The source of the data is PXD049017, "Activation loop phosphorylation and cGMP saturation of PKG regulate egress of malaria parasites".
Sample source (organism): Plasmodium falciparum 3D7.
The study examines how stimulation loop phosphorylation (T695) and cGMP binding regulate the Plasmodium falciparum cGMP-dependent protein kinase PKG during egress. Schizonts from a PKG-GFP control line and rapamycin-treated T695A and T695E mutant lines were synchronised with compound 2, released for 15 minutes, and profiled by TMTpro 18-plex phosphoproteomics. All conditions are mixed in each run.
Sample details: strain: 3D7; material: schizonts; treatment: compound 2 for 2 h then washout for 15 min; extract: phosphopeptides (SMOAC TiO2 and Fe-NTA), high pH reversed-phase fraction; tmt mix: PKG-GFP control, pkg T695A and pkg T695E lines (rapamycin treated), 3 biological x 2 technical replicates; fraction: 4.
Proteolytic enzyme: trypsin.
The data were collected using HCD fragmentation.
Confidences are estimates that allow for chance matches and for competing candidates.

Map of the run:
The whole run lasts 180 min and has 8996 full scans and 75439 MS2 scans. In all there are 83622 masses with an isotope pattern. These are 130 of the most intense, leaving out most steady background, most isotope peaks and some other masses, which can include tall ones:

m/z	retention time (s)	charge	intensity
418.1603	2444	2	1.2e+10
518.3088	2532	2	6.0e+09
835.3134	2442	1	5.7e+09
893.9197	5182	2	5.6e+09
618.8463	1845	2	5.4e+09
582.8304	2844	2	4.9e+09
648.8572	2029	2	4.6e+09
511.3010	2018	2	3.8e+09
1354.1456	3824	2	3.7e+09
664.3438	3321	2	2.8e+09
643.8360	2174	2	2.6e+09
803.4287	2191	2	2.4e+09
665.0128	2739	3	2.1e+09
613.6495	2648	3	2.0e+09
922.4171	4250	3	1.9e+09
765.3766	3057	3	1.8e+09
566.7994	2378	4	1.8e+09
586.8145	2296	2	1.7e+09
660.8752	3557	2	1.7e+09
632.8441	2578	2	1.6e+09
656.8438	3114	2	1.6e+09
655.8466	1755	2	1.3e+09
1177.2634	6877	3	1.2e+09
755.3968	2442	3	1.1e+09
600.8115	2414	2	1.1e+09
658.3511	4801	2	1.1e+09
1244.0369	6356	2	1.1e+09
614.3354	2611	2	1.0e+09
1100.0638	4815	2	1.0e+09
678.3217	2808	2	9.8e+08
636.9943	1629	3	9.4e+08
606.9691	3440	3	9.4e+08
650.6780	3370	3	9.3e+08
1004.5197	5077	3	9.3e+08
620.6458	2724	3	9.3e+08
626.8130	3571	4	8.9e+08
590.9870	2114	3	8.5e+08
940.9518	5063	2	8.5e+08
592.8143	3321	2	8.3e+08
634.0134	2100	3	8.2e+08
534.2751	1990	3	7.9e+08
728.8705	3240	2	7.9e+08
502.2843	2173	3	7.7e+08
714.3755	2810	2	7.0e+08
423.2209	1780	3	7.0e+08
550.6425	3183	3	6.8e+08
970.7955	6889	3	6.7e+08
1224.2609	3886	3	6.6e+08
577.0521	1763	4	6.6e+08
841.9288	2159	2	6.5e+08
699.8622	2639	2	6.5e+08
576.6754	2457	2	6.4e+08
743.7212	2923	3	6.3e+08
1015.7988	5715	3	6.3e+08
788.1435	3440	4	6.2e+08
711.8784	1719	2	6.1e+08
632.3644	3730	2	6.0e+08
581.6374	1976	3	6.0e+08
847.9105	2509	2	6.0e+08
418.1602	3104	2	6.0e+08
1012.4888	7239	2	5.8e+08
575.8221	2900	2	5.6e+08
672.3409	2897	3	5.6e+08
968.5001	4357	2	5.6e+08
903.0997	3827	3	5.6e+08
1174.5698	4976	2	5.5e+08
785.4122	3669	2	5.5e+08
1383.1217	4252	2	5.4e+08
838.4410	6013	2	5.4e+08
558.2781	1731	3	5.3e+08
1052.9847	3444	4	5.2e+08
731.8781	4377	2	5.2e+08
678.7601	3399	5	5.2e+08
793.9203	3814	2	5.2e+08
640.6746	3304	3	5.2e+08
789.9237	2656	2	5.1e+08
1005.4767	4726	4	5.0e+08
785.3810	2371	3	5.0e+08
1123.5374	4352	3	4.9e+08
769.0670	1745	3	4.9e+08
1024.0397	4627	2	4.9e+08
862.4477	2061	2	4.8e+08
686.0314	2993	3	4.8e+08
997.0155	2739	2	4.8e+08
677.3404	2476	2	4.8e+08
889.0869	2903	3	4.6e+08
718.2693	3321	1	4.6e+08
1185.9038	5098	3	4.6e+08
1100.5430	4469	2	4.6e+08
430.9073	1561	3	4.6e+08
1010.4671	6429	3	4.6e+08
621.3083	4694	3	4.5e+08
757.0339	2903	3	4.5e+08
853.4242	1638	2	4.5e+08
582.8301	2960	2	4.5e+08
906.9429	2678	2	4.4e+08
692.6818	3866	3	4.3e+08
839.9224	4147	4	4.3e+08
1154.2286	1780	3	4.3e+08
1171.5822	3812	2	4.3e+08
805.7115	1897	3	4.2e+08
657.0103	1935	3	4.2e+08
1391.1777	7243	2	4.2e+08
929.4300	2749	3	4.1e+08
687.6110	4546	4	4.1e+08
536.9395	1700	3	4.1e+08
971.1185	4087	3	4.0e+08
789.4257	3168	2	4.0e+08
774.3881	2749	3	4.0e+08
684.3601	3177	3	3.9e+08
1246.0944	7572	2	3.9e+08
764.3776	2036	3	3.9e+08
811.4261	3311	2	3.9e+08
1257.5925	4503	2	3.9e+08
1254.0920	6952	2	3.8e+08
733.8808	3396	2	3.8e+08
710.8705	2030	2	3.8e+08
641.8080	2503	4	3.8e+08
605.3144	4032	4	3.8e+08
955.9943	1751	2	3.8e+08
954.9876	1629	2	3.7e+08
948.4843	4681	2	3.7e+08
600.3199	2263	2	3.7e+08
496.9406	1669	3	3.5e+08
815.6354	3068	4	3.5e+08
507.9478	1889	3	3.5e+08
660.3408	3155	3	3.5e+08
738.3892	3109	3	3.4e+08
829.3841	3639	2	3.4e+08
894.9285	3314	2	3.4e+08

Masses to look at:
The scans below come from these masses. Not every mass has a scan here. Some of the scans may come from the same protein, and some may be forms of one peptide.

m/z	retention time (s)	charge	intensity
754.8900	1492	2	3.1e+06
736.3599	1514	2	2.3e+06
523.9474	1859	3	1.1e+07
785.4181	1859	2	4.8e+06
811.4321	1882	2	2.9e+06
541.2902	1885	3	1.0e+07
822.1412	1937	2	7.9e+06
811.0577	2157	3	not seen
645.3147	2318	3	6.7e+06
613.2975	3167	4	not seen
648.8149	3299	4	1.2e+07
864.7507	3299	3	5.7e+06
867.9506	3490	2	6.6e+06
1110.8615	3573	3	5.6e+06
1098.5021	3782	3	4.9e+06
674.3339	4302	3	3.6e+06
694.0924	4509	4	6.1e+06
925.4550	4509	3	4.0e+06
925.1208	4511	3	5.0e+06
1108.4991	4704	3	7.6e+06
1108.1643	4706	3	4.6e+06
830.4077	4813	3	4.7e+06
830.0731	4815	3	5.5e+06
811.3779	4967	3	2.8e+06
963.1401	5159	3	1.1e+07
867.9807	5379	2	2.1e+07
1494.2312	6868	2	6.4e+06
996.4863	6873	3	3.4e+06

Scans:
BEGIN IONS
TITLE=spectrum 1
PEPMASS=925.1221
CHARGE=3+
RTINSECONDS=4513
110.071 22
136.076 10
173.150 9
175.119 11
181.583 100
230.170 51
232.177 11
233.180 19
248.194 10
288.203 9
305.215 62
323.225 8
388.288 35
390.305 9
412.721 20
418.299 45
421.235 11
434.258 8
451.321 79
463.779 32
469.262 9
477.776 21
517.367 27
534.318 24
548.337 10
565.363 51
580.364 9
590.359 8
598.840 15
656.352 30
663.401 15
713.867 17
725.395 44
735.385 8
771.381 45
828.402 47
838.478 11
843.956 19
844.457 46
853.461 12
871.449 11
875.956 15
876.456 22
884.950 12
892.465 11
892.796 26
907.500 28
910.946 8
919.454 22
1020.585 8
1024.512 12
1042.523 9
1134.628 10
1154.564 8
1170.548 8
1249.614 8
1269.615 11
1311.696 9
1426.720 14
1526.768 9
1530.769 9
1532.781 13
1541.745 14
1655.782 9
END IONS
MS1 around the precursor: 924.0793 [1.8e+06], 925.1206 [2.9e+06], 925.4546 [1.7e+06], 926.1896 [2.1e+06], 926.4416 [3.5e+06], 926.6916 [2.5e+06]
Explained peaks: 110.071 [Imm-H], 305.215 [whole tag], 412.721 [b4-NH3(2+)], 421.235 [b4(2+)], 434.258 [b1], 451.321 [y1], 469.262 [b5-NH3(2+)], 477.776 [b5(2+)], 534.318 [b6(2+)], 548.337 [y2-NH3], 565.363 [y2], 590.359 [b2], 598.840 [b7(2+)], 656.352 [b8(2+)], 713.867 [b9(2+)], 725.395 [y3], 771.381 [b10(2+)], 828.402 [b11(2+)], 838.478 [y4], 884.950 [b12(2+)], 892.465 [precursor-H3PO4(3+)], 892.796 [precursor-H3PO4(3+) isotope], 907.500 [y5-H3PO4], 919.454 [precursor-NH3(3+)], 1020.585 [y6-H3PO4], 1134.628 [y7-H3PO4], 1170.548 [y16(2+)], 1311.696 [b8], 1426.720 [b9], 1541.745 [b10], 1655.782 [b11]
Rank 1: [TMTpro]-ERHNIIEDDDNIS[Phospho]LC[Carbamidomethyl]NK[TMTpro]
Assignment confidence: very high

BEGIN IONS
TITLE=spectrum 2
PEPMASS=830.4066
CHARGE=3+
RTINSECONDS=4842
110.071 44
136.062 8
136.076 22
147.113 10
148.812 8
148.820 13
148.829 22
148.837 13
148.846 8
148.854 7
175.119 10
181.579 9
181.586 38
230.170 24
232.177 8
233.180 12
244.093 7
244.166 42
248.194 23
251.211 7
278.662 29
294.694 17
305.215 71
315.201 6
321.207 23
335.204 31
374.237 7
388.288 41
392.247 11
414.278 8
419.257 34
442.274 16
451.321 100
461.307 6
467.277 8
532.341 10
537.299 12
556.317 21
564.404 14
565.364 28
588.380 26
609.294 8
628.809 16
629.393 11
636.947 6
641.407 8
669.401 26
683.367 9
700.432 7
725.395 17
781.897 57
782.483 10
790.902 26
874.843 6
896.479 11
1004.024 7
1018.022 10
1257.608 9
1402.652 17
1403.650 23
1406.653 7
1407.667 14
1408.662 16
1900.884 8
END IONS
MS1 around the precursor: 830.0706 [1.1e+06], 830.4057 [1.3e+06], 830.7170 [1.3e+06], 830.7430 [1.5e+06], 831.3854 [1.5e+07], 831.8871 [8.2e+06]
Explained peaks: 110.071 [Imm-H], 278.662 [b2(2+)], 305.215 [whole tag], 335.204 [b3(2+)], 414.278 [a1], 442.274 [b1], 451.321 [y1], 556.317 [b2], 565.364 [y2], 628.809 [b8(2+)], 641.407 [a3], 669.401 [b3], 725.395 [y3], 782.483 [b4]
Rank 1: [TMTpro]-HNIIEDDDNIS[Phospho]LC[Carbamidomethyl]NK[TMTpro] isolated at M+1
Assignment confidence: very high

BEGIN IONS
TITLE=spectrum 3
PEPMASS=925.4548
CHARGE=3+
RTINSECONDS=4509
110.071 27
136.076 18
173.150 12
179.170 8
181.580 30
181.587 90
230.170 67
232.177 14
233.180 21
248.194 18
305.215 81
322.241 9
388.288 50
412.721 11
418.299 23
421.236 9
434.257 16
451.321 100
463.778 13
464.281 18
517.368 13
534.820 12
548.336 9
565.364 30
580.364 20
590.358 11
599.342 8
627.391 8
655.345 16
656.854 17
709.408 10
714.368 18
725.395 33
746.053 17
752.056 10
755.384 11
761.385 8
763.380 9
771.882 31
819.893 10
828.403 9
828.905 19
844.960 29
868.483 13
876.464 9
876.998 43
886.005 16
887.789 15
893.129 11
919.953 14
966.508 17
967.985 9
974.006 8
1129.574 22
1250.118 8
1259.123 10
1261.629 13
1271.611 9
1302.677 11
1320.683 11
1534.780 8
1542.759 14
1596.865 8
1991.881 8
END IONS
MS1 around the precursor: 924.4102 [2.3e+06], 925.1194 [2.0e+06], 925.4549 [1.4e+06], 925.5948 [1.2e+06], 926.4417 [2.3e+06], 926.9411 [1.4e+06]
Against scan 1, the neutral mass is about 1.00 Da heavier. Recurring here: that scan's b1, b2, y1, y2 and y3. Moved by the same mass, divided by the ion's charge: scan 1's b6(2+) to 534.820, b7(2+) to 599.342, b8(2+) to 656.854, b9(2+) to 714.368, b10 to 1542.759.
Explained peaks: 110.071 [Imm-H], 412.721 [b4-H2O(2+)], 434.257 [b1], 451.321 [y1], 534.820 [b6(2+)], 548.336 [y2-NH3], 565.364 [y2], 590.358 [b2], 599.342 [b7(2+)], 656.854 [b8(2+)], 709.408 [b3-H2O], 714.368 [b9(2+)], 725.395 [y3], 763.380 [b10-NH3(2+)], 771.882 [b10(2+)], 819.893 [b11-H2O(2+)], 828.905 [b11(2+)], 919.953 [b13-H3PO4(2+)], 1542.759 [b10]
Rank 1: [TMTpro]-ERHN[Deamidated]IIEDDDNIS[Phospho]LC[Carbamidomethyl]NK[TMTpro]
Assignment confidence: high

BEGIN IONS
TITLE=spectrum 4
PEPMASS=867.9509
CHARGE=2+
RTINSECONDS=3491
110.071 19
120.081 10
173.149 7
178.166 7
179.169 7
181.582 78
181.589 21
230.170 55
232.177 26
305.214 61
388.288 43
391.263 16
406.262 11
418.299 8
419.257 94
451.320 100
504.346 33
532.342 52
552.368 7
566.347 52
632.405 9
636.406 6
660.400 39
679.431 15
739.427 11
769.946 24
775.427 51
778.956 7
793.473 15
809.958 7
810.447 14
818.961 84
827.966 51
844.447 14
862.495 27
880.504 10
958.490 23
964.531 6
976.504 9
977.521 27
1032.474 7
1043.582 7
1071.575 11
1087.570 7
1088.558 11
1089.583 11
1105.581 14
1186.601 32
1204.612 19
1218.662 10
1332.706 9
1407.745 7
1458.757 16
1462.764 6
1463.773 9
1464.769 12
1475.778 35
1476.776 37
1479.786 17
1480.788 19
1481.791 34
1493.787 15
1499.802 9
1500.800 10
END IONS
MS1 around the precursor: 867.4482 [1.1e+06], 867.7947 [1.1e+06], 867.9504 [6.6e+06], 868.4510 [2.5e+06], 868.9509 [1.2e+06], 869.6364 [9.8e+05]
Explained peaks: 305.214 [whole tag], 391.263 [a1], 419.257 [b1], 451.320 [y1], 504.346 [a2], 532.342 [b2], 566.347 [y2], 632.405 [a3], 660.400 [b3], 679.431 [y3], 775.427 [b4], 793.473 [y4], 818.961 [precursor-H3PO4(2+)], 844.447 [b5-H3PO4], 862.495 [y5-H3PO4], 958.490 [b6-H3PO4], 977.521 [y6-H3PO4], 1071.575 [b7-H3PO4], 1105.581 [y7-H3PO4], 1186.601 [b8-H3PO4], 1218.662 [y8-H3PO4]
Rank 1: [TMTpro]-NIQDS[Phospho]NIDK[TMTpro]
Assignment confidence: very high

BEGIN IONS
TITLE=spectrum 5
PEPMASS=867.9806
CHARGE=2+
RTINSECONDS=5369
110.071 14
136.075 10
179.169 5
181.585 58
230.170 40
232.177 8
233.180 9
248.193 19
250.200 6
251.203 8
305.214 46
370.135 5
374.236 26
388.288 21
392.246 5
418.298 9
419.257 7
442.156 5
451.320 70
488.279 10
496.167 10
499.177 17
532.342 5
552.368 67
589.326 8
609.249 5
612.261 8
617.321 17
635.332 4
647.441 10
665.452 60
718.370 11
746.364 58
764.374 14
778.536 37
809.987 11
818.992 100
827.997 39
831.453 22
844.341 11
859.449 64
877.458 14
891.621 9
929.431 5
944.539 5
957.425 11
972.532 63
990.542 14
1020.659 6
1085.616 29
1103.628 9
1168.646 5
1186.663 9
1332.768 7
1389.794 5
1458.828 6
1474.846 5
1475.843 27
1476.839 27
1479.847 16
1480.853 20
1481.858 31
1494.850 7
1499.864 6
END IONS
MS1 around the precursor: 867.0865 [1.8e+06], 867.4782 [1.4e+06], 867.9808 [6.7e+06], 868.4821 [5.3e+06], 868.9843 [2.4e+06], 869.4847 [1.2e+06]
Explained peaks: 305.214 [whole tag], 451.320 [y1], 488.279 [b2-H3PO4], 552.368 [y2], 617.321 [b3-H3PO4], 647.441 [y3-H2O], 665.452 [y3], 746.364 [b4-H3PO4], 778.536 [y4], 818.992 [precursor-H3PO4(2+)], 844.341 [b4], 859.449 [b5-H3PO4], 891.621 [y5], 929.431 [a5], 957.425 [b5], 972.532 [b6-H3PO4], 1020.659 [y6], 1085.616 [b7-H3PO4], 1186.663 [b8-H3PO4]
Rank 1: [TMTpro]-S[Phospho]NEEIILTK[TMTpro]
Assignment confidence: very high

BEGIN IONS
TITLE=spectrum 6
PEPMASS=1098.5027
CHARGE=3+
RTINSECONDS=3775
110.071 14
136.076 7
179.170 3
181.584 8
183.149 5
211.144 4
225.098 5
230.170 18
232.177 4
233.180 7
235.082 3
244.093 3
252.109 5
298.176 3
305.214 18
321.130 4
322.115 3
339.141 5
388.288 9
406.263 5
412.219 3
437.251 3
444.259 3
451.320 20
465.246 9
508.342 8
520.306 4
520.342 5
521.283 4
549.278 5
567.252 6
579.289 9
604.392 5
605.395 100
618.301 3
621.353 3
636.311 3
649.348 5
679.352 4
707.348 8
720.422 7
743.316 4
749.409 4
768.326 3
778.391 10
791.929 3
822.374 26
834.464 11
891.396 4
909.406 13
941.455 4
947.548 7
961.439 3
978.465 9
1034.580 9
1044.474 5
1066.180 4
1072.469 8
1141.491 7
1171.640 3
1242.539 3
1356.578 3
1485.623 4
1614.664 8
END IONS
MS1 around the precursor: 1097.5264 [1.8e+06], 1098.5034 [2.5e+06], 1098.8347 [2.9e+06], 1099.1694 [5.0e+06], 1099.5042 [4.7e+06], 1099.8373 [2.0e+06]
Explained peaks: 136.076 [Imm-Y], 305.214 [whole tag], 406.263 [b1], 451.320 [y1], 520.306 [b2], 520.342 [y2-H3PO4], 621.353 [a3], 649.348 [b3], 749.409 [y4-H3PO4], 778.391 [b4], 941.455 [b5]
Rank 1: [TMTpro]-TNEEYSSYYNDDK[TMTpro]NDNDS[Phospho]K[TMTpro]
Assignment confidence: high

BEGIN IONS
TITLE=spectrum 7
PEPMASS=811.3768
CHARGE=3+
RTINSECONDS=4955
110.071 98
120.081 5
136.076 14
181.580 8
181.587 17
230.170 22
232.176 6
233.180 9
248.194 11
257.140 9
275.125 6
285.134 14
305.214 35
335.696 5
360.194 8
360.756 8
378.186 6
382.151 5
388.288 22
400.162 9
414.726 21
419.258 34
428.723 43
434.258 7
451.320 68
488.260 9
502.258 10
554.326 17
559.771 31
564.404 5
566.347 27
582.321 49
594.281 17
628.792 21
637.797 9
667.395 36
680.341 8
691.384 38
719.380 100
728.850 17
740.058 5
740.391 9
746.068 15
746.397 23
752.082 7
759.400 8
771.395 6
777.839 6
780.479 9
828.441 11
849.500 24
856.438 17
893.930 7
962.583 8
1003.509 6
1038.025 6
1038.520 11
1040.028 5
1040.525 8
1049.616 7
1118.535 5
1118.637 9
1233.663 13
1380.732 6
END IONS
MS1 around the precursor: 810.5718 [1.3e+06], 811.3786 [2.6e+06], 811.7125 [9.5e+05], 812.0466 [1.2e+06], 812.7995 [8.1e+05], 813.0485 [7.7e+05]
Explained peaks: 110.071 [Imm-H], 120.081 [Imm-F], 136.076 [Imm-Y], 257.140 [internal HF-CO], 275.125 [internal HH], 285.134 [internal HF], 305.214 [whole tag], 360.194 [b3(2+)], 400.162 [internal HFD], 419.258 [b1], 428.723 [b4(2+)], 451.320 [y1], 502.258 [b5(2+)], 554.326 [a2], 559.771 [b6(2+)], 566.347 [y2], 582.321 [b2], 594.281 [b7-H3PO4(2+)], 637.797 [b8-H3PO4(2+)], 667.395 [y3], 691.384 [a3], 719.380 [b3], 777.839 [b10-H3PO4(2+)], 780.479 [y4], 828.441 [a4], 849.500 [y5-H3PO4], 856.438 [b4], 962.583 [y6-H3PO4], 1003.509 [b5], 1049.616 [y7-H3PO4], 1118.535 [b6]
Rank 1: [TMTpro]-NYHHFDS[Phospho]SLS[Phospho]LTDK[TMTpro]
Assignment confidence: very high

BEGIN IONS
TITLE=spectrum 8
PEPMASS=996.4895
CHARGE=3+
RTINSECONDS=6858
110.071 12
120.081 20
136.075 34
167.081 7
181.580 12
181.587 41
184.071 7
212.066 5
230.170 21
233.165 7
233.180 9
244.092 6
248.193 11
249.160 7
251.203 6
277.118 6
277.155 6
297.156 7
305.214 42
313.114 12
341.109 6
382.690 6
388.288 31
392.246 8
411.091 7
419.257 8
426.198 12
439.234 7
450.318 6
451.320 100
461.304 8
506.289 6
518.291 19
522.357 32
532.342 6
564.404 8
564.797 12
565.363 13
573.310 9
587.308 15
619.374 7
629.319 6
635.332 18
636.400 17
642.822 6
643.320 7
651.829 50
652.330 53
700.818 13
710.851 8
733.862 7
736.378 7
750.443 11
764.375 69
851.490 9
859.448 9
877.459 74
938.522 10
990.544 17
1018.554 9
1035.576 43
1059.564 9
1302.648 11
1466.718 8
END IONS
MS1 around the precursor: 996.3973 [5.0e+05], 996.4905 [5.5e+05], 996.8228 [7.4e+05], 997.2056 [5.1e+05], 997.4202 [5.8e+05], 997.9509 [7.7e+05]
Explained peaks: 120.081 [Imm-F], 136.075 [Imm-Y], 244.092 [internal NE], 249.160 [internal YL-CO], 277.118 [internal FE], 277.155 [internal YL], 305.214 [whole tag], 392.246 [b1], 411.091 [internal S[Phospho]NE], 451.320 [y1], 506.289 [b2], 518.291 [y7(2+)], 522.357 [y2], 619.374 [y3-NH3], 635.332 [b3], 636.400 [y3], 736.378 [a4], 750.443 [y4], 764.375 [b4], 851.490 [y5], 859.448 [b5-H2O], 877.459 [b5], 938.522 [y6], 990.544 [b6], 1018.554 [y7-NH3], 1035.576 [y7], 1059.564 [b7-H3PO4], 1302.648 [b9-H3PO4]
Rank 1: [TMTpro]-SNEELLS[Phospho]NEYLFEPSTNNAK[TMTpro]
Assignment confidence: very high

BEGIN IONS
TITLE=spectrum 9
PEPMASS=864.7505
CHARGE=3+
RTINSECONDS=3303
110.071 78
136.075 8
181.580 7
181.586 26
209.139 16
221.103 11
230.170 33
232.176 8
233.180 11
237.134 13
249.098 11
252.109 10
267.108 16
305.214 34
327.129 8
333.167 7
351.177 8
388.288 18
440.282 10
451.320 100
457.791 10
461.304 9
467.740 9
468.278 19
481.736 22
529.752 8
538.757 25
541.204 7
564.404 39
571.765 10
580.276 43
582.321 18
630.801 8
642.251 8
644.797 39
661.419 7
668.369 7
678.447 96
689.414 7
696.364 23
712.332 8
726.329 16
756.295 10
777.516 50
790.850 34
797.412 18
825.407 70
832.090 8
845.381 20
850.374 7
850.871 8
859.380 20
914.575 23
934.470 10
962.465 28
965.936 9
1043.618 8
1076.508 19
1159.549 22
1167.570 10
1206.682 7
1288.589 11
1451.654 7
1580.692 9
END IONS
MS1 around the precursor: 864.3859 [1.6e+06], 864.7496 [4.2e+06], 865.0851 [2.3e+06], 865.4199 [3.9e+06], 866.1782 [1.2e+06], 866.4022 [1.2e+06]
Explained peaks: 110.071 [Imm-H], 136.075 [Imm-Y], 209.139 [internal HV-CO], 237.134 [internal HV], 249.098 [internal EH-H2O], 252.109 [internal HN], 267.108 [internal EH], 305.214 [whole tag], 351.177 [internal HVN], 440.282 [a1], 451.320 [y1], 457.791 [y5(2+)], 468.278 [b1], 481.736 [b5(2+)], 529.752 [b6-H2O(2+)], 538.757 [b6(2+)], 564.404 [y2], 580.276 [b7-H3PO4(2+)], 582.321 [b2], 644.797 [b8-H3PO4(2+)], 661.419 [y3-NH3], 668.369 [y8(2+)], 678.447 [y3], 696.364 [b3], 726.329 [b9-H3PO4(2+)], 777.516 [y4], 790.850 [b10-H3PO4(2+)], 797.412 [a4], 825.407 [b4], 832.090 [precursor-H3PO4(3+)], 859.380 [b11-H3PO4(2+)], 914.575 [y5], 934.470 [a5], 962.465 [b5], 965.936 [b13-H3PO4(2+)], 1043.618 [y6], 1076.508 [b6], 1159.549 [b7-H3PO4], 1206.682 [y7], 1288.589 [b8-H3PO4], 1451.654 [b9-H3PO4], 1580.692 [b10-H3PO4]
Rank 1: [TMTpro]-YNNEHNT[Phospho]EYEHVNIK[TMTpro]
Assignment confidence: very high

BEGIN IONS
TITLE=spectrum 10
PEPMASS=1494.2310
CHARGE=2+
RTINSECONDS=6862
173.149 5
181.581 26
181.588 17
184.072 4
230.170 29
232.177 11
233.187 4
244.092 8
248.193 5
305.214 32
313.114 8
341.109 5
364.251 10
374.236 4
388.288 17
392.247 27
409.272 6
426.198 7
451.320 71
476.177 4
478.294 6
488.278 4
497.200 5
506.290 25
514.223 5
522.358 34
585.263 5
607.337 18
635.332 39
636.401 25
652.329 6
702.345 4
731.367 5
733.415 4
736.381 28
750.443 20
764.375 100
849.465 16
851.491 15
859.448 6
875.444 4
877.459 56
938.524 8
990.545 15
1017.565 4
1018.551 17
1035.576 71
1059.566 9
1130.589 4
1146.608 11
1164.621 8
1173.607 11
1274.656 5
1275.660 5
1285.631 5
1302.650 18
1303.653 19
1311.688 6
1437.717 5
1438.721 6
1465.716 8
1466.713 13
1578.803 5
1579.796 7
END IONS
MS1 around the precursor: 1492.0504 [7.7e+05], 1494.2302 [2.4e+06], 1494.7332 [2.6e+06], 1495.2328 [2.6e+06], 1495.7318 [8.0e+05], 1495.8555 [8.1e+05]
Same neutral mass as scan 8, in a different charge state and at about the same time. The peaks in common include scan 8's b6, y1, y2, y3, y4, y5, y6 and y7.
Explained peaks: 244.092 [internal NE], 305.214 [whole tag], 364.251 [a1], 392.247 [b1], 451.320 [y1], 478.294 [a2], 488.278 [b2-H2O], 506.290 [b2], 514.223 [internal PSTNN], 522.358 [y2], 585.263 [internal PSTNNA], 607.337 [a3], 635.332 [b3], 636.401 [y3], 733.415 [y4-NH3], 736.381 [a4], 750.443 [y4], 764.375 [b4], 849.465 [a5], 851.491 [y5], 859.448 [b5-H2O], 877.459 [b5], 938.524 [y6], 990.545 [b6], 1017.565 [y7-H2O], 1018.551 [y7-NH3], 1035.576 [y7], 1059.566 [b7-H3PO4], 1146.608 [y8-H2O], 1164.621 [y8], 1173.607 [b8-H3PO4], 1302.650 [b9-H3PO4], 1303.653 [b9-H3PO4 isotope], 1311.688 [y9], 1465.716 [b10-H3PO4], 1466.713 [b10-H3PO4 isotope], 1578.803 [b11-H3PO4], 1579.796 [b11-H3PO4 isotope]
Rank 1: [TMTpro]-SNEELLS[Phospho]NEYLFEPSTNNAK[TMTpro]
Assignment confidence: very high

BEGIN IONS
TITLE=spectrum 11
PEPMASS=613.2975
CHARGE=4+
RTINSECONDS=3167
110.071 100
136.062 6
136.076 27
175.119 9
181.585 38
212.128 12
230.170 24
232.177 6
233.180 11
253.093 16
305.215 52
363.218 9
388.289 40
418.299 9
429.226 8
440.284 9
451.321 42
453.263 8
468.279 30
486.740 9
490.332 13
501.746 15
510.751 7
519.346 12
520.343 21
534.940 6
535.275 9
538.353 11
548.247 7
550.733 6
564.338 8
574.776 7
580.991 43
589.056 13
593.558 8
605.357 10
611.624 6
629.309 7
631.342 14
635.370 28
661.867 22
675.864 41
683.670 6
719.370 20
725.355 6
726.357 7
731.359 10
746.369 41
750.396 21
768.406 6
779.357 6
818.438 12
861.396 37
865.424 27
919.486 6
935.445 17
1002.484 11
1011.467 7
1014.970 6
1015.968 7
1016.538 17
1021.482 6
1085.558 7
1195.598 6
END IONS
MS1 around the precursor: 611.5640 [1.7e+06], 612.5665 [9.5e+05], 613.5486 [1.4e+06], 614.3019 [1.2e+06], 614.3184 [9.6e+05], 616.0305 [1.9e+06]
Explained peaks: 110.071 [Imm-H], 136.076 [Imm-Y], 253.093 [internal HD], 305.215 [whole tag], 440.284 [a1], 451.321 [y1], 468.279 [b1], 490.332 [internal GK[TMTpro]], 501.746 [y6-H3PO4(2+)], 520.343 [y2-H3PO4], 534.940 [b8(3+)], 535.275 [b8(3+) isotope], 550.733 [y6(2+)], 605.357 [internal DGK[TMTpro]], 611.624 [b10(3+)], 631.342 [b2], 635.370 [y3-H3PO4], 675.864 [b6(2+)], 746.369 [b3], 750.396 [y4-H3PO4], 861.396 [b4], 865.424 [y5-H3PO4], 1002.484 [y6-H3PO4]
Rank 1: [TMTpro]-YYDDGK[TMTpro]HDDDS[Phospho]K[TMTpro]
Assignment confidence: very high

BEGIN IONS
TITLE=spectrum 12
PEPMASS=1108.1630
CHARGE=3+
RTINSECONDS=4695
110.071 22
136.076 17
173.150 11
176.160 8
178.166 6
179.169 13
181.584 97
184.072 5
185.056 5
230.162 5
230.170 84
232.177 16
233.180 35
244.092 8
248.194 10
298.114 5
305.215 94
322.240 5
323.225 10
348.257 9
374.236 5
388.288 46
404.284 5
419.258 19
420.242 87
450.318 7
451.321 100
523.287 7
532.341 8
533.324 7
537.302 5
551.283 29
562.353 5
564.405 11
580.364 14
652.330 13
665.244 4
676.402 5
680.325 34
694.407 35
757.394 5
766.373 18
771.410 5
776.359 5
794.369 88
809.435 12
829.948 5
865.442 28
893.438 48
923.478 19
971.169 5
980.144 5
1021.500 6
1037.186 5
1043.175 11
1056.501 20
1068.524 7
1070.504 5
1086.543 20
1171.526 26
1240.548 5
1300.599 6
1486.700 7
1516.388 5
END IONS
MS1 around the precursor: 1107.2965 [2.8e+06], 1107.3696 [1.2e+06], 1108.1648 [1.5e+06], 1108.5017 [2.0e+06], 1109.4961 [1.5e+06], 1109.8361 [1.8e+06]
Explained peaks: 136.076 [Imm-Y], 244.092 [internal EN], 305.215 [whole tag], 420.242 [b1], 451.321 [y1], 523.287 [a2], 551.283 [b2], 562.353 [y2-H2O], 580.364 [y2], 652.330 [a3], 676.402 [y3-H2O], 680.325 [b3], 694.407 [y3], 766.373 [a4], 776.359 [b4-H2O], 794.369 [b4], 809.435 [y4], 829.948 [y9-H3PO4(2+)], 865.442 [a5], 893.438 [b5], 923.478 [y5], 1056.501 [b6], 1068.524 [y6-H2O], 1086.543 [y6], 1171.526 [b7], 1240.548 [b8-H3PO4]
Rank 1: [TMTpro]-DMENVYDS[Phospho]NNS[Phospho]AK[TMTpro]YNDNEK[TMTpro]
Assignment confidence: very high

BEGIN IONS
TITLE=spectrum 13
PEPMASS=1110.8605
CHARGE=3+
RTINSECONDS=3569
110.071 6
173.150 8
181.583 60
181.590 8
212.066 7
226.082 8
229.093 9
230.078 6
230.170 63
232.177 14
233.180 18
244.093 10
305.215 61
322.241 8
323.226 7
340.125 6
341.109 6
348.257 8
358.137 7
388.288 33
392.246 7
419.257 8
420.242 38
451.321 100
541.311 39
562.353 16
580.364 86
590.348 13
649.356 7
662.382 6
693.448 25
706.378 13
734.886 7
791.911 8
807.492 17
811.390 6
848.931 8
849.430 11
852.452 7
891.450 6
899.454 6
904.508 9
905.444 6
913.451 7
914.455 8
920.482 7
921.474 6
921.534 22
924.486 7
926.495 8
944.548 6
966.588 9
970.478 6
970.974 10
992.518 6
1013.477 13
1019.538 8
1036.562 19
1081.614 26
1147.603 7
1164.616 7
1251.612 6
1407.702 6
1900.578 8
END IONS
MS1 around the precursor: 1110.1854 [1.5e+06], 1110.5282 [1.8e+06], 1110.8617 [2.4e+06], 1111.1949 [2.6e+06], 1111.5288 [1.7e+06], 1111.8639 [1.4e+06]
Explained peaks: 226.082 [internal NE-H2O], 229.093 [internal NN], 230.078 [internal ND], 244.093 [internal NE], 305.215 [whole tag], 340.125 [internal NNE-H2O], 358.137 [internal NNE], 392.246 [a1], 420.242 [b1], 451.321 [y1], 541.311 [b4(2+)], 562.353 [y2-H2O], 580.364 [y2], 649.356 [b6-H3PO4(2+)], 662.382 [internal K[TMTpro]ND], 693.448 [y3], 706.378 [b7-H3PO4(2+)], 734.886 [b8-H3PO4(2+)], 791.911 [b9-H3PO4(2+)], 807.492 [y4], 848.931 [b10-H3PO4(2+)], 849.430 [b10-H3PO4(2+) isotope], 904.508 [y5-NH3], 913.451 [b11-H3PO4(2+)], 921.534 [y5], 966.588 [b3], 970.478 [b12-H3PO4(2+)], 970.974 [b12-H3PO4(2+) isotope], 1019.538 [y6-NH3], 1036.562 [y6], 1081.614 [b4], 1147.603 [y7-NH3], 1164.616 [y7], 1407.702 [y9]
Rank 1: [TMTpro]-DK[TMTpro]NDFS[Phospho]NGNNENEQDNNIEK[TMTpro]
Assignment confidence: very high

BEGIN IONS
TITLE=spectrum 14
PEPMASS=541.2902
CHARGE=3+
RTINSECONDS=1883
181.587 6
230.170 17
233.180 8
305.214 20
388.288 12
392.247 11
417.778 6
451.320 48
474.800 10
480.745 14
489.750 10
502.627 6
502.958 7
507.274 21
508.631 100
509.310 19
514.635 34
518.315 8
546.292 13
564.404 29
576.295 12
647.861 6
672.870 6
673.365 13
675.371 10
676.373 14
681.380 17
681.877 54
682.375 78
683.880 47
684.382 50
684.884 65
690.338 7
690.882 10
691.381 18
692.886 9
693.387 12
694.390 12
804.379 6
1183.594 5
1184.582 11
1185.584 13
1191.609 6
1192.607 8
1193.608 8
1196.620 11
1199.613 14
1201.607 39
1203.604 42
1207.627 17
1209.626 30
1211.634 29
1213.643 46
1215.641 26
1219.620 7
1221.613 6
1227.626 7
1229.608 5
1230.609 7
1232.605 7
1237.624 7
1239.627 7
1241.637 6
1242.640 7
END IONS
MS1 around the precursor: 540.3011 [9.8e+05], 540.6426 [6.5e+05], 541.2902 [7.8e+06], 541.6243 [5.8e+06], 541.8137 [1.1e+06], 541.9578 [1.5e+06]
Explained peaks: 305.214 [whole tag], 392.247 [b1], 417.778 [y4(2+)], 451.320 [y1], 474.800 [y5(2+)], 480.745 [b6-H3PO4(2+)], 507.274 [b2], 508.631 [precursor-H3PO4(3+)], 509.310 [y6-H3PO4(2+)], 564.404 [y2], 576.295 [b3-H3PO4], 690.338 [b4-H3PO4], 804.379 [b5-H3PO4], 1230.609 [y7]
Rank 1: [TMTpro]-SDS[Phospho]NNRLK[TMTpro]
Assignment confidence: very high

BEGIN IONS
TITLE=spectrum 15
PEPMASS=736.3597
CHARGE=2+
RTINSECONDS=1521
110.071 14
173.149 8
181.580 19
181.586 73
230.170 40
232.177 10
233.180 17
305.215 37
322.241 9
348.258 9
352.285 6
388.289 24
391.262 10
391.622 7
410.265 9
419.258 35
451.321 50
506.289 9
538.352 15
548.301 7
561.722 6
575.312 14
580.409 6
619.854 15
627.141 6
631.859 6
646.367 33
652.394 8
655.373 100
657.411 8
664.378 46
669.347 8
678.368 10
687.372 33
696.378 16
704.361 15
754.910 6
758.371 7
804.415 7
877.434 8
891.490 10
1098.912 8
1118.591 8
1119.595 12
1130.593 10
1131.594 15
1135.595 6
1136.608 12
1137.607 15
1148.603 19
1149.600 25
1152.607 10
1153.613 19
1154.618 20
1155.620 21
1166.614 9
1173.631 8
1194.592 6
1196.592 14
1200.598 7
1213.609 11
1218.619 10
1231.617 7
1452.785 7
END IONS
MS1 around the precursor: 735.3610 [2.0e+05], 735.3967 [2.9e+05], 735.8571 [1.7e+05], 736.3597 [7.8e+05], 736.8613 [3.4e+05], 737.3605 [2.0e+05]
Explained peaks: 305.215 [whole tag], 391.262 [a1], 419.258 [b1], 451.321 [y1], 506.289 [b2], 538.352 [y2], 575.312 [b3-H3PO4], 652.394 [y3], 687.372 [precursor-H3PO4(2+)], 704.361 [precursor-CH4SO(2+)]
Rank 1: [TMTpro]-NSS[Phospho]M[Oxidation]NSK[TMTpro]
Assignment confidence: high

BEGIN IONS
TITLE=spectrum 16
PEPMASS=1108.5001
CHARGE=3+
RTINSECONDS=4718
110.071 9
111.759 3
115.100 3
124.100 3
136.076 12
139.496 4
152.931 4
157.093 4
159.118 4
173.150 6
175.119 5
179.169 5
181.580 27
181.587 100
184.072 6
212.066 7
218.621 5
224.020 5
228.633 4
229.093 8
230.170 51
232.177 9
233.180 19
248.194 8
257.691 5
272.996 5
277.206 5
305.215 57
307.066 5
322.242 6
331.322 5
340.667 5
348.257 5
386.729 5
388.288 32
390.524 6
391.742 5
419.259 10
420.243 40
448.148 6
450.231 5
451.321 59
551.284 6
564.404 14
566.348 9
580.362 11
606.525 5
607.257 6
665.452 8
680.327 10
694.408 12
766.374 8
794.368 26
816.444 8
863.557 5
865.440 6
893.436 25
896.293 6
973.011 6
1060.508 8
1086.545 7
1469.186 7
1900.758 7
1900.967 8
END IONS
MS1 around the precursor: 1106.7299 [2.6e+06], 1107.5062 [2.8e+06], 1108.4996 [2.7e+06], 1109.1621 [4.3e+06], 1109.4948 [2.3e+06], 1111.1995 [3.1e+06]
Explained peaks: 136.076 [Imm-Y], 305.215 [whole tag], 420.243 [b1], 451.321 [y1], 551.284 [b2], 580.362 [y2], 680.327 [b3], 694.408 [y3], 766.374 [a4], 794.368 [b4], 865.440 [a5], 893.436 [b5], 1086.545 [y6]
Rank 1: [TMTpro]-DMENVYDS[Phospho]NNS[Phospho]AK[TMTpro]YNDNEK[TMTpro] isolated at M+1
Assignment confidence: very low
Alternatives: [TMTpro]-DMENVY[Phospho]DS[Phospho]NNSAK[TMTpro]YNDNEK[TMTpro] isolated at M+1 (very low); [TMTpro]-DMENVY[Phospho]DSNNS[Phospho]AK[TMTpro]YNDNEK[TMTpro] isolated at M+1 (very low)

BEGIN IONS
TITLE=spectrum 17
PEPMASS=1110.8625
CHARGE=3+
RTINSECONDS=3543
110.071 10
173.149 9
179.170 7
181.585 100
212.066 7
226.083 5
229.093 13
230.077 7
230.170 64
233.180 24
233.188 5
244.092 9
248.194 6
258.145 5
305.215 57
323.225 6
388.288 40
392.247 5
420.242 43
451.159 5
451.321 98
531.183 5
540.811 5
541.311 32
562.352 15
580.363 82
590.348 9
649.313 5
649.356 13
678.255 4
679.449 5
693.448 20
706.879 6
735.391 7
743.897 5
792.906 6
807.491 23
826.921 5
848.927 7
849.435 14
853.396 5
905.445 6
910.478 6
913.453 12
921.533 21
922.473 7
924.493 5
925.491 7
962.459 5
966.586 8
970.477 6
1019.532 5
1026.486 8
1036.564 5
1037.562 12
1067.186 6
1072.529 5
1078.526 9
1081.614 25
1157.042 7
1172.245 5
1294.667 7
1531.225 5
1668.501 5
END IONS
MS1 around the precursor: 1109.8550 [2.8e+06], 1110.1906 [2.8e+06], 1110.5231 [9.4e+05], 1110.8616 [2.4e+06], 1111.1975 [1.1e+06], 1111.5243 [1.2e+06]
Same precursor as scan 13 and at about the same time. The peaks in common include that scan's b4, b4(2+), y1, y2, y3, y4, y5 and y6.
Explained peaks: 226.083 [internal NE-H2O], 229.093 [internal NN], 230.077 [internal ND], 244.092 [internal NE], 305.215 [whole tag], 392.247 [a1], 420.242 [b1], 451.321 [y1], 541.311 [b4(2+)], 562.352 [y2-H2O], 580.363 [y2], 649.356 [b6-H3PO4(2+)], 693.448 [y3], 807.491 [y4], 848.927 [b10-H3PO4(2+)], 913.453 [b11-H3PO4(2+)], 921.533 [y5], 966.586 [b3], 970.477 [b12-H3PO4(2+)], 1019.532 [y6-NH3], 1036.564 [y6], 1081.614 [b4]
Rank 1: [TMTpro]-DK[TMTpro]NDFS[Phospho]NGNNENEQDNNIEK[TMTpro]
Assignment confidence: very high

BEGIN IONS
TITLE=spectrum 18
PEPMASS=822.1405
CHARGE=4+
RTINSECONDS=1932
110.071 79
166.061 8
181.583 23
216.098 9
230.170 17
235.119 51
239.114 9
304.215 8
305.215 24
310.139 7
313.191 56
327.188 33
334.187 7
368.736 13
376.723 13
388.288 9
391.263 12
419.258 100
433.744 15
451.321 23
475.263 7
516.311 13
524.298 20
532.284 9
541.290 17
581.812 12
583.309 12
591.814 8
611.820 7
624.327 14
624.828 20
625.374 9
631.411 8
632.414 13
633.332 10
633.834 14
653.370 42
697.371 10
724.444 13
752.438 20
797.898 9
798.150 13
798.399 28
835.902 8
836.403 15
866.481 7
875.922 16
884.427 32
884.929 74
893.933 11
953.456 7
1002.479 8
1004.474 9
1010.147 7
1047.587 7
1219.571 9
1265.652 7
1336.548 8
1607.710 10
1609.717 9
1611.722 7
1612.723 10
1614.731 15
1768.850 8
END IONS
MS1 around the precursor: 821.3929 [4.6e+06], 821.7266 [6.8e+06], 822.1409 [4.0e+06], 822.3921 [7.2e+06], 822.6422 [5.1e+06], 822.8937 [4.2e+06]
Explained peaks: 110.071 [Imm-H], 216.098 [internal NT], 235.119 [internal PH], 239.114 [internal TH], 304.215 [y2(2+)], 305.215 [whole tag], 327.188 [b3(2+)], 334.187 [internal PHV], 368.736 [y3(2+)], 376.723 [b4(2+)], 391.263 [a1], 419.258 [b1], 433.744 [b5(2+)], 451.321 [y1], 475.263 [b6-H2O(2+)], 516.311 [b2], 524.298 [y6-H3PO4(2+)], 532.284 [b7-H2O(2+)], 541.290 [b7(2+)], 581.812 [y7-H3PO4(2+)], 591.814 [b8(2+)], 625.374 [a3], 633.332 [b9-H2O(2+)], 633.834 [b9-H2O(2+) isotope], 653.370 [b3], 724.444 [a4], 752.438 [b4], 835.902 [y11-H3PO4(2+)], 836.403 [y11-H3PO4(2+) isotope], 866.481 [b5], 884.427 [y12-H3PO4(2+)], 1004.474 [b15-H2O(2+)], 1047.587 [y6-H3PO4], 1265.652 [b9-H2O]
Rank 1: [TMTpro]-NPHVNTNTTHPTEYDDNNT[Phospho]ERK[TMTpro]
Assignment confidence: very high

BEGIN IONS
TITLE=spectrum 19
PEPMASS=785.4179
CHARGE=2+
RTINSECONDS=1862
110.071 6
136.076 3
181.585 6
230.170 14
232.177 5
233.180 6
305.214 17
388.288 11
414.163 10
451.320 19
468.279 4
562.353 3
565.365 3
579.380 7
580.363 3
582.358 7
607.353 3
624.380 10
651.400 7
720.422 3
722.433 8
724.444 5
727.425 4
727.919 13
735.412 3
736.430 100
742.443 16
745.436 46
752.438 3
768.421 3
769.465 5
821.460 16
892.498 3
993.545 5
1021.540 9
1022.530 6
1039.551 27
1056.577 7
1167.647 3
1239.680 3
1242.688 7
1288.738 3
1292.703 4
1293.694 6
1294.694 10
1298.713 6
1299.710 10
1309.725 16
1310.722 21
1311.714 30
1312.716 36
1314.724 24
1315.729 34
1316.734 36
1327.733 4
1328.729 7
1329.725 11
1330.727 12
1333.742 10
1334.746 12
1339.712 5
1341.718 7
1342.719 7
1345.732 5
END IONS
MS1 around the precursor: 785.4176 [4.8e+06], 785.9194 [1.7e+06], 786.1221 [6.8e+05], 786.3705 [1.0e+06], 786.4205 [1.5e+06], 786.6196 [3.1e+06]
Explained peaks: 136.076 [Imm-Y], 305.214 [whole tag], 451.320 [y1], 468.279 [b1], 562.353 [y2-H2O], 580.363 [y2], 607.353 [b2-NH3], 624.380 [b2], 651.400 [y3], 720.422 [y4-H3PO4], 724.444 [a3], 735.412 [b3-NH3], 736.430 [precursor-H3PO4(2+)], 752.438 [b3], 821.460 [b4-H3PO4], 892.498 [b5-H3PO4], 1021.540 [b6-H3PO4]
Rank 1: [TMTpro]-YRQS[Phospho]AEK[TMTpro]
Assignment confidence: high

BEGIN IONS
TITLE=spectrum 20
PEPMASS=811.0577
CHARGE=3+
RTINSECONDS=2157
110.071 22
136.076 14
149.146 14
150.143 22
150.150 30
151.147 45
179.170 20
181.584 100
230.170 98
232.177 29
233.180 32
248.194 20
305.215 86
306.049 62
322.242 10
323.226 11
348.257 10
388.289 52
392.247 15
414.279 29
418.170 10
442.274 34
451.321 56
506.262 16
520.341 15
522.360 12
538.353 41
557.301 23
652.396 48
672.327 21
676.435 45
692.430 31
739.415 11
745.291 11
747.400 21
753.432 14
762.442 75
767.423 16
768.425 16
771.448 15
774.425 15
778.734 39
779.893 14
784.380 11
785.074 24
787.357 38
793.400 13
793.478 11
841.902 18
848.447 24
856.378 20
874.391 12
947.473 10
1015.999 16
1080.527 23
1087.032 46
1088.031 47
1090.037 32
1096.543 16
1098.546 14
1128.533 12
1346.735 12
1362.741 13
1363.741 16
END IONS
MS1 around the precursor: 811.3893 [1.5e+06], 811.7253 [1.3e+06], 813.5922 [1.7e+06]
Explained peaks: 110.071 [Imm-H], 136.076 [Imm-Y], 305.215 [whole tag], 414.279 [a1], 442.274 [b1], 451.321 [y1], 520.341 [y2-H2O], 538.353 [y2], 557.301 [b2], 652.396 [y3], 672.327 [b3], 739.415 [y7(2+)], 767.423 [y4], 787.357 [b4], 856.378 [b5-H3PO4]
Rank 1: [TMTpro]-HDDDS[Phospho]K[TMTpro]YDDNSK[TMTpro]
Assignment confidence: high
Alternatives: [TMTpro]-HDDDSK[TMTpro]Y[Phospho]DDNSK[TMTpro] (very low)

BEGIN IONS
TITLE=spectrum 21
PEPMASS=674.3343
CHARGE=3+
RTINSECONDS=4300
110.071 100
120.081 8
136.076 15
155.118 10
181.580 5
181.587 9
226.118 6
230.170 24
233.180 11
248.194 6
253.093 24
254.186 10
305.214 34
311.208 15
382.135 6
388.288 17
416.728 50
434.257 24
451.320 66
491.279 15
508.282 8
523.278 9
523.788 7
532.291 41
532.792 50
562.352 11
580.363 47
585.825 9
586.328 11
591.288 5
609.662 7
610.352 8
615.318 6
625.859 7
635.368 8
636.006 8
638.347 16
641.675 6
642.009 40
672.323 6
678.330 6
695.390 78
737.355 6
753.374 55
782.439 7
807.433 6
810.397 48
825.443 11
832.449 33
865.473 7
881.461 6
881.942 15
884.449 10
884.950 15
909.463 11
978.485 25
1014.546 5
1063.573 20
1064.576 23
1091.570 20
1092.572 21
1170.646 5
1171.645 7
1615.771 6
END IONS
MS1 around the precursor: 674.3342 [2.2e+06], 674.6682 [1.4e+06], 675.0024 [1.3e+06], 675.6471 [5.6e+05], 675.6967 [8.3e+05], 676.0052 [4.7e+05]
Explained peaks: 110.071 [Imm-H], 120.081 [Imm-F], 253.093 [internal HD], 305.214 [whole tag], 382.135 [internal HDE], 416.728 [y4(2+)], 434.257 [b1], 451.320 [y1], 491.279 [b2], 562.352 [y2-H2O], 580.363 [y2], 585.825 [y8-H3PO4(2+)], 586.328 [y8-H3PO4(2+) isotope], 610.352 [a3], 638.347 [b3], 641.675 [precursor-H3PO4(3+)], 695.390 [y3], 753.374 [b4], 810.397 [b5], 832.449 [y4], 909.463 [b6], 978.485 [b7-H3PO4], 1014.546 [y6-H3PO4], 1091.570 [b8-H3PO4], 1092.572 [b8-H3PO4 isotope], 1170.646 [y8-H3PO4], 1171.645 [y8-H3PO4 isotope]
Rank 1: [TMTpro]-EGFDGVS[Phospho]IHDEK[TMTpro]
Assignment confidence: very high

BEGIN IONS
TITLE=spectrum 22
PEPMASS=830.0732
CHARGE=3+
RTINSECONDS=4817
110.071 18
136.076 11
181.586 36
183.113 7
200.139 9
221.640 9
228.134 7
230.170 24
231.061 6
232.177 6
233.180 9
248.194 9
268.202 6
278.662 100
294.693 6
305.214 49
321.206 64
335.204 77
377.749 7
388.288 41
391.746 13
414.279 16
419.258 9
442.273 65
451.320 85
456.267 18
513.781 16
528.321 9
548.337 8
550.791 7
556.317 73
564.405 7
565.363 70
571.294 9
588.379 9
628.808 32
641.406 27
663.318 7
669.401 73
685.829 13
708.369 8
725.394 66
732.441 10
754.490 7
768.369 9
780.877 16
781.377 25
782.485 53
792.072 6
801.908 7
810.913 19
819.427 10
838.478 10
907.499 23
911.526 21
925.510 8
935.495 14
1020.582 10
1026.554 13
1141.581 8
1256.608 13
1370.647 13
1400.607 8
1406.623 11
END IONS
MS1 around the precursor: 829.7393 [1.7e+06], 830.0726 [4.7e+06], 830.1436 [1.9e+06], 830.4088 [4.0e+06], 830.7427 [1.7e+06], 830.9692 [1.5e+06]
Relative to scan 1, this peptide measures about 285.15 Da lighter. Shared peaks include that scan's y1, y2, y3 and y4. Moved by the same mass, divided by the ion's charge: that scan's b4(2+) to 278.662 (b2(2+) here), b5(2+) to 335.204 (b3(2+) here), b6(2+) to 391.746 (b4(2+) here), b7(2+) to 456.267 (b5(2+) here), b8 to 1026.554 (b6 here).
Explained peaks: 110.071 [Imm-H], 200.139 [internal NI-CO], 221.640 [b1(2+)], 228.134 [internal NI], 231.061 [internal DD], 278.662 [b2(2+)], 305.214 [whole tag], 335.204 [b3(2+)], 391.746 [b4(2+)], 414.279 [a1], 442.273 [b1], 451.320 [y1], 456.267 [b5(2+)], 513.781 [b6(2+)], 528.321 [a2], 548.337 [y2-NH3], 556.317 [b2], 565.363 [y2], 571.294 [b7(2+)], 628.808 [b8(2+)], 641.406 [a3], 669.401 [b3], 685.829 [b9(2+)], 708.369 [y3-NH3], 725.394 [y3], 754.490 [a4], 782.485 [b4], 838.478 [y4], 907.499 [y5-H3PO4], 911.526 [b5], 1020.582 [y6-H3PO4], 1026.554 [b6], 1141.581 [b7], 1256.608 [b8], 1370.647 [b9]
Rank 1: [TMTpro]-HNIIEDDDNIS[Phospho]LC[Carbamidomethyl]NK[TMTpro]
Assignment confidence: very high

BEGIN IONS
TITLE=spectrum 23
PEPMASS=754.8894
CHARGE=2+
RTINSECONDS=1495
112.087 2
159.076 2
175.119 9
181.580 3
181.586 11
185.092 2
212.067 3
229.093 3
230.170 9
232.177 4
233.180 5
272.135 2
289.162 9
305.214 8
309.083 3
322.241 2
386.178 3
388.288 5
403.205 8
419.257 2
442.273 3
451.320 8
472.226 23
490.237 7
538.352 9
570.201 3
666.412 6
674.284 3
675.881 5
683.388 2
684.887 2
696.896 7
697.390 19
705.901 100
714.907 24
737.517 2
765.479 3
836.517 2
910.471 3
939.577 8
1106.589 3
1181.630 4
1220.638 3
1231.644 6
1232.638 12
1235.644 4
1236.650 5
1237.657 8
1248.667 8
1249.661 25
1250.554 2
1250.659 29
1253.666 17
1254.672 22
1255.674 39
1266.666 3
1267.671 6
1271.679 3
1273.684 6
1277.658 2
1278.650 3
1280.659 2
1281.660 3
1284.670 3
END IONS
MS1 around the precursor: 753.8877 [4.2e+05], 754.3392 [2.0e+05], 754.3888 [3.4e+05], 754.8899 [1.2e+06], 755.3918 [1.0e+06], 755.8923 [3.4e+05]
Explained peaks: 112.087 [Imm-R-NH3], 175.119 [y1], 272.135 [y2-NH3], 289.162 [y2], 305.214 [whole tag], 386.178 [y3-NH3], 403.205 [y3], 472.226 [y4-H3PO4], 570.201 [y4], 674.284 [y6-H3PO4], 705.901 [precursor-H3PO4(2+)], 737.517 [b1], 939.577 [b3]
Rank 1: [TMTpro]-K[TMTpro]SDS[Phospho]NNR
Assignment confidence: moderate

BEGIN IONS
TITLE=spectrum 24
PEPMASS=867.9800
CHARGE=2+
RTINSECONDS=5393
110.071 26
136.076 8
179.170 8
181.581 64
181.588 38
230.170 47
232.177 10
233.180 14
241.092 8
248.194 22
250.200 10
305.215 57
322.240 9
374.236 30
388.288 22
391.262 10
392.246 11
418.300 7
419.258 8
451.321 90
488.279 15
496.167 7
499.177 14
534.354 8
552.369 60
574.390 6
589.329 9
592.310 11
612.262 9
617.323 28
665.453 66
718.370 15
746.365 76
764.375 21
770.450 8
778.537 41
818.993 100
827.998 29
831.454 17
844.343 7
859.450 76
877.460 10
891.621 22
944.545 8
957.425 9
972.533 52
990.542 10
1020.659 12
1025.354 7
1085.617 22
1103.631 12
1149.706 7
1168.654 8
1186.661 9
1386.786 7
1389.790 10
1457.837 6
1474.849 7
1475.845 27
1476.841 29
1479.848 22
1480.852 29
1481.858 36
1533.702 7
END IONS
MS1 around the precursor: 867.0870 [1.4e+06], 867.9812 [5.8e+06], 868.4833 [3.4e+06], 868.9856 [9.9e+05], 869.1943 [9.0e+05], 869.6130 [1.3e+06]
The same precursor as scan 5 and at about the same time. Recurring here: that scan's b4, b5, y1, y2, y3, y4, y5 and y6.
Explained peaks: 305.215 [whole tag], 451.321 [y1], 488.279 [b2-H3PO4], 534.354 [y2-H2O], 552.369 [y2], 617.323 [b3-H3PO4], 665.453 [y3], 746.365 [b4-H3PO4], 778.537 [y4], 818.993 [precursor-H3PO4(2+)], 844.343 [b4], 859.450 [b5-H3PO4], 891.621 [y5], 957.425 [b5], 972.533 [b6-H3PO4], 1020.659 [y6], 1085.617 [b7-H3PO4], 1149.706 [y7], 1186.661 [b8-H3PO4]
Rank 1: [TMTpro]-S[Phospho]NEEIILTK[TMTpro]
Assignment confidence: very high

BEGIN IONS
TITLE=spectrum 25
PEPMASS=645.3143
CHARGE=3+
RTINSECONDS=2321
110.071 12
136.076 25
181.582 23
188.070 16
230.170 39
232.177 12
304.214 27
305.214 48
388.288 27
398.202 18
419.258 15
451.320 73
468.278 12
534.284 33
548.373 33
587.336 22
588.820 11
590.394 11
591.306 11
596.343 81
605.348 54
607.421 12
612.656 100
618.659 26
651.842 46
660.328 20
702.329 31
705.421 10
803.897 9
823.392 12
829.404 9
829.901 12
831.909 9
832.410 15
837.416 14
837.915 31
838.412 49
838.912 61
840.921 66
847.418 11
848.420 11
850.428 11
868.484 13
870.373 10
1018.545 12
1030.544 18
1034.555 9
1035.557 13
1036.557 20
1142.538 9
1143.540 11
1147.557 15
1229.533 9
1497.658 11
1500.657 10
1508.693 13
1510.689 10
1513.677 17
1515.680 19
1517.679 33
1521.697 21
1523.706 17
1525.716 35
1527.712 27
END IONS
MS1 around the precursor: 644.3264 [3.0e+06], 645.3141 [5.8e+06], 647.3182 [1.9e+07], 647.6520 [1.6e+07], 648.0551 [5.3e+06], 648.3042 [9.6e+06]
Explained peaks: 136.076 [Imm-Y], 304.214 [y2(2+)], 305.214 [whole tag], 419.258 [b1], 451.320 [y1], 534.284 [b2], 588.820 [y6(2+)], 590.394 [y2-NH3], 591.306 [b3], 607.421 [y2], 612.656 [precursor-H3PO4(3+)], 651.842 [y8-H3PO4(2+)], 660.328 [b4-H3PO4], 705.421 [y3-NH3], 823.392 [b5-H3PO4], 868.484 [y4-NH3], 1229.533 [b8-H3PO4], 1497.658 [y9-H2O], 1515.680 [y9]
Rank 1: [TMTpro]-NDGS[Phospho]YQYDRK[TMTpro]
Assignment confidence: very high

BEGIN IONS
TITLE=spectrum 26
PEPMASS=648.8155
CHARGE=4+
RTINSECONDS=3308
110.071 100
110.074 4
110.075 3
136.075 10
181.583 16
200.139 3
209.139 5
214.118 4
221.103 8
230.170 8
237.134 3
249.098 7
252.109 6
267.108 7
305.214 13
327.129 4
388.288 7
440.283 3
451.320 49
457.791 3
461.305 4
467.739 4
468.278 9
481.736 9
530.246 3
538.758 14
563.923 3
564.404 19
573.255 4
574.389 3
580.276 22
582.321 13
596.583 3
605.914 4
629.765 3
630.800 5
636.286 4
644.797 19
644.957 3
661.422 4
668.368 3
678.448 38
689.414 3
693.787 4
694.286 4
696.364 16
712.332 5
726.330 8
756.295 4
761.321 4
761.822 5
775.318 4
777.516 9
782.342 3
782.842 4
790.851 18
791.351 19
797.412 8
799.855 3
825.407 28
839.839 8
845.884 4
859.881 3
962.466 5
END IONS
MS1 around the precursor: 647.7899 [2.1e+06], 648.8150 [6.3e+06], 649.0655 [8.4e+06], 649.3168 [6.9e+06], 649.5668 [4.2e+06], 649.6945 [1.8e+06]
Same neutral mass as scan 9, in a different charge state and at about the same time. Recurring here: scan 9's b5(2+), b6(2+), y1, y2, y3, y4, y5(2+) and y8(2+).
Explained peaks: 110.071 [Imm-H], 136.075 [Imm-Y], 209.139 [internal HV-CO], 214.118 [internal VN], 237.134 [internal HV], 249.098 [internal EH-H2O], 252.109 [internal HN], 267.108 [internal EH], 305.214 [whole tag], 440.283 [a1], 451.320 [y1], 457.791 [y5(2+)], 468.278 [b1], 481.736 [b5(2+)], 530.246 [b6-NH3(2+)], 538.758 [b6(2+)], 564.404 [y2], 580.276 [b7-H3PO4(2+)], 582.321 [b2], 605.914 [b11(3+)], 644.797 [b8-H3PO4(2+)], 661.422 [y3-NH3], 668.368 [y8(2+)], 678.448 [y3], 693.787 [b8(2+)], 694.286 [b8(2+) isotope], 696.364 [b3], 726.330 [b9-H3PO4(2+)], 775.318 [b9(2+)], 777.516 [y4], 790.851 [b10-H3PO4(2+)], 791.351 [b10-H3PO4(2+) isotope], 797.412 [a4], 825.407 [b4], 839.839 [b10(2+)], 962.466 [b5]
Rank 1: [TMTpro]-YNNEHNT[Phospho]EYEHVNIK[TMTpro]
Assignment confidence: very high

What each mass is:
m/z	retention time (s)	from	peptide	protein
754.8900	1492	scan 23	[TMTpro]-K[TMTpro]SDS[Phospho]NNR (uncertain)	Chloroquine resistance marker protein (C0H5G6), if the peptide is right
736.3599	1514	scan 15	[TMTpro]-NSS[Phospho]M[Oxidation]NSK[TMTpro]	Chloroquine resistance marker protein (C0H5G6)
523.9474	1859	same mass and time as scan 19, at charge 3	[TMTpro]-YRQS[Phospho]AEK[TMTpro]	Chloroquine resistance marker protein (C0H5G6)
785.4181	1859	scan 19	[TMTpro]-YRQS[Phospho]AEK[TMTpro]	Chloroquine resistance marker protein (C0H5G6)
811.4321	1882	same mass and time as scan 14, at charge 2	[TMTpro]-SDS[Phospho]NNRLK[TMTpro]	Chloroquine resistance marker protein (C0H5G6)
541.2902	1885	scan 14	[TMTpro]-SDS[Phospho]NNRLK[TMTpro]	Chloroquine resistance marker protein (C0H5G6)
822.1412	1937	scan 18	[TMTpro]-NPHVNTNTTHPTEYDDNNT[Phospho]ERK[TMTpro]	Chloroquine resistance marker protein (C0H5G6)
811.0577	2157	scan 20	[TMTpro]-HDDDS[Phospho]K[TMTpro]YDDNSK[TMTpro] (site uncertain)	Chloroquine resistance marker protein (C0H5G6)
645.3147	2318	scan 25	[TMTpro]-NDGS[Phospho]YQYDRK[TMTpro]	Chloroquine resistance marker protein (C0H5G6)
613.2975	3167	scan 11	[TMTpro]-YYDDGK[TMTpro]HDDDS[Phospho]K[TMTpro]	Chloroquine resistance marker protein (C0H5G6)
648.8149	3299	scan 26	[TMTpro]-YNNEHNT[Phospho]EYEHVNIK[TMTpro]	Chloroquine resistance marker protein (C0H5G6)
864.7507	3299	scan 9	[TMTpro]-YNNEHNT[Phospho]EYEHVNIK[TMTpro]	Chloroquine resistance marker protein (C0H5G6)
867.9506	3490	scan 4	[TMTpro]-NIQDS[Phospho]NIDK[TMTpro]	Chloroquine resistance marker protein (C0H5G6)
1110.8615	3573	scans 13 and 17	[TMTpro]-DK[TMTpro]NDFS[Phospho]NGNNENEQDNNIEK[TMTpro]	Chloroquine resistance marker protein (C0H5G6)
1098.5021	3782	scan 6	[TMTpro]-TNEEYSSYYNDDK[TMTpro]NDNDS[Phospho]K[TMTpro]	Chloroquine resistance marker protein (C0H5G6)
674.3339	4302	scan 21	[TMTpro]-EGFDGVS[Phospho]IHDEK[TMTpro]	Chloroquine resistance marker protein (C0H5G6)
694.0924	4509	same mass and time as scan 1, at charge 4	[TMTpro]-ERHNIIEDDDNIS[Phospho]LC[Carbamidomethyl]NK[TMTpro]	Chloroquine resistance marker protein (C0H5G6)
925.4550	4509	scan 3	[TMTpro]-ERHN[Deamidated]IIEDDDNIS[Phospho]LC[Carbamidomethyl]NK[TMTpro]	Chloroquine resistance marker protein (C0H5G6)
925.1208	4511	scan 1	[TMTpro]-ERHNIIEDDDNIS[Phospho]LC[Carbamidomethyl]NK[TMTpro]	Chloroquine resistance marker protein (C0H5G6)
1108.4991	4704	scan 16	[TMTpro]-DMENVYDS[Phospho]NNS[Phospho]AK[TMTpro]YNDNEK[TMTpro] isolated at M+1 (site uncertain)	Chloroquine resistance marker protein (C0H5G6)
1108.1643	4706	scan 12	[TMTpro]-DMENVYDS[Phospho]NNS[Phospho]AK[TMTpro]YNDNEK[TMTpro]	Chloroquine resistance marker protein (C0H5G6)
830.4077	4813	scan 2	[TMTpro]-HNIIEDDDNIS[Phospho]LC[Carbamidomethyl]NK[TMTpro] isolated at M+1	Chloroquine resistance marker protein (C0H5G6)
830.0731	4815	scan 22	[TMTpro]-HNIIEDDDNIS[Phospho]LC[Carbamidomethyl]NK[TMTpro]	Chloroquine resistance marker protein (C0H5G6)
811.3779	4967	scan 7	[TMTpro]-NYHHFDS[Phospho]SLS[Phospho]LTDK[TMTpro]	Chloroquine resistance marker protein (C0H5G6)
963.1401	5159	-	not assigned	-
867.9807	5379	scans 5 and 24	[TMTpro]-S[Phospho]NEEIILTK[TMTpro]	Chloroquine resistance marker protein (C0H5G6)
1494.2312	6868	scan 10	[TMTpro]-SNEELLS[Phospho]NEYLFEPSTNNAK[TMTpro]	Chloroquine resistance marker protein (C0H5G6)
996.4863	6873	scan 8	[TMTpro]-SNEELLS[Phospho]NEYLFEPSTNNAK[TMTpro]	Chloroquine resistance marker protein (C0H5G6)

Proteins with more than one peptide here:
- Scans 1, 2, 3, 4, 5, 6, 7, 8, 9, 10, 11, 12, 13, 14, 15, 16, 17, 18, 19, 20, 21, 22, 24, 25 and 26: 18 peptides of Chloroquine resistance marker protein (PF3D7_1343800, C0H5G6). These scans cover residues 2066-2072, 2385-2401, 2504-2510, 2810-2829, 3395-3406, 3582-3590, 3934-3955, 4416-4435, 4965-5001, 5257-5270, 5470-5478, 5498-5507, 5744-5762, 7398-7405 and 7527-7541 of its 7594 residues. Scan 23 may belong here too.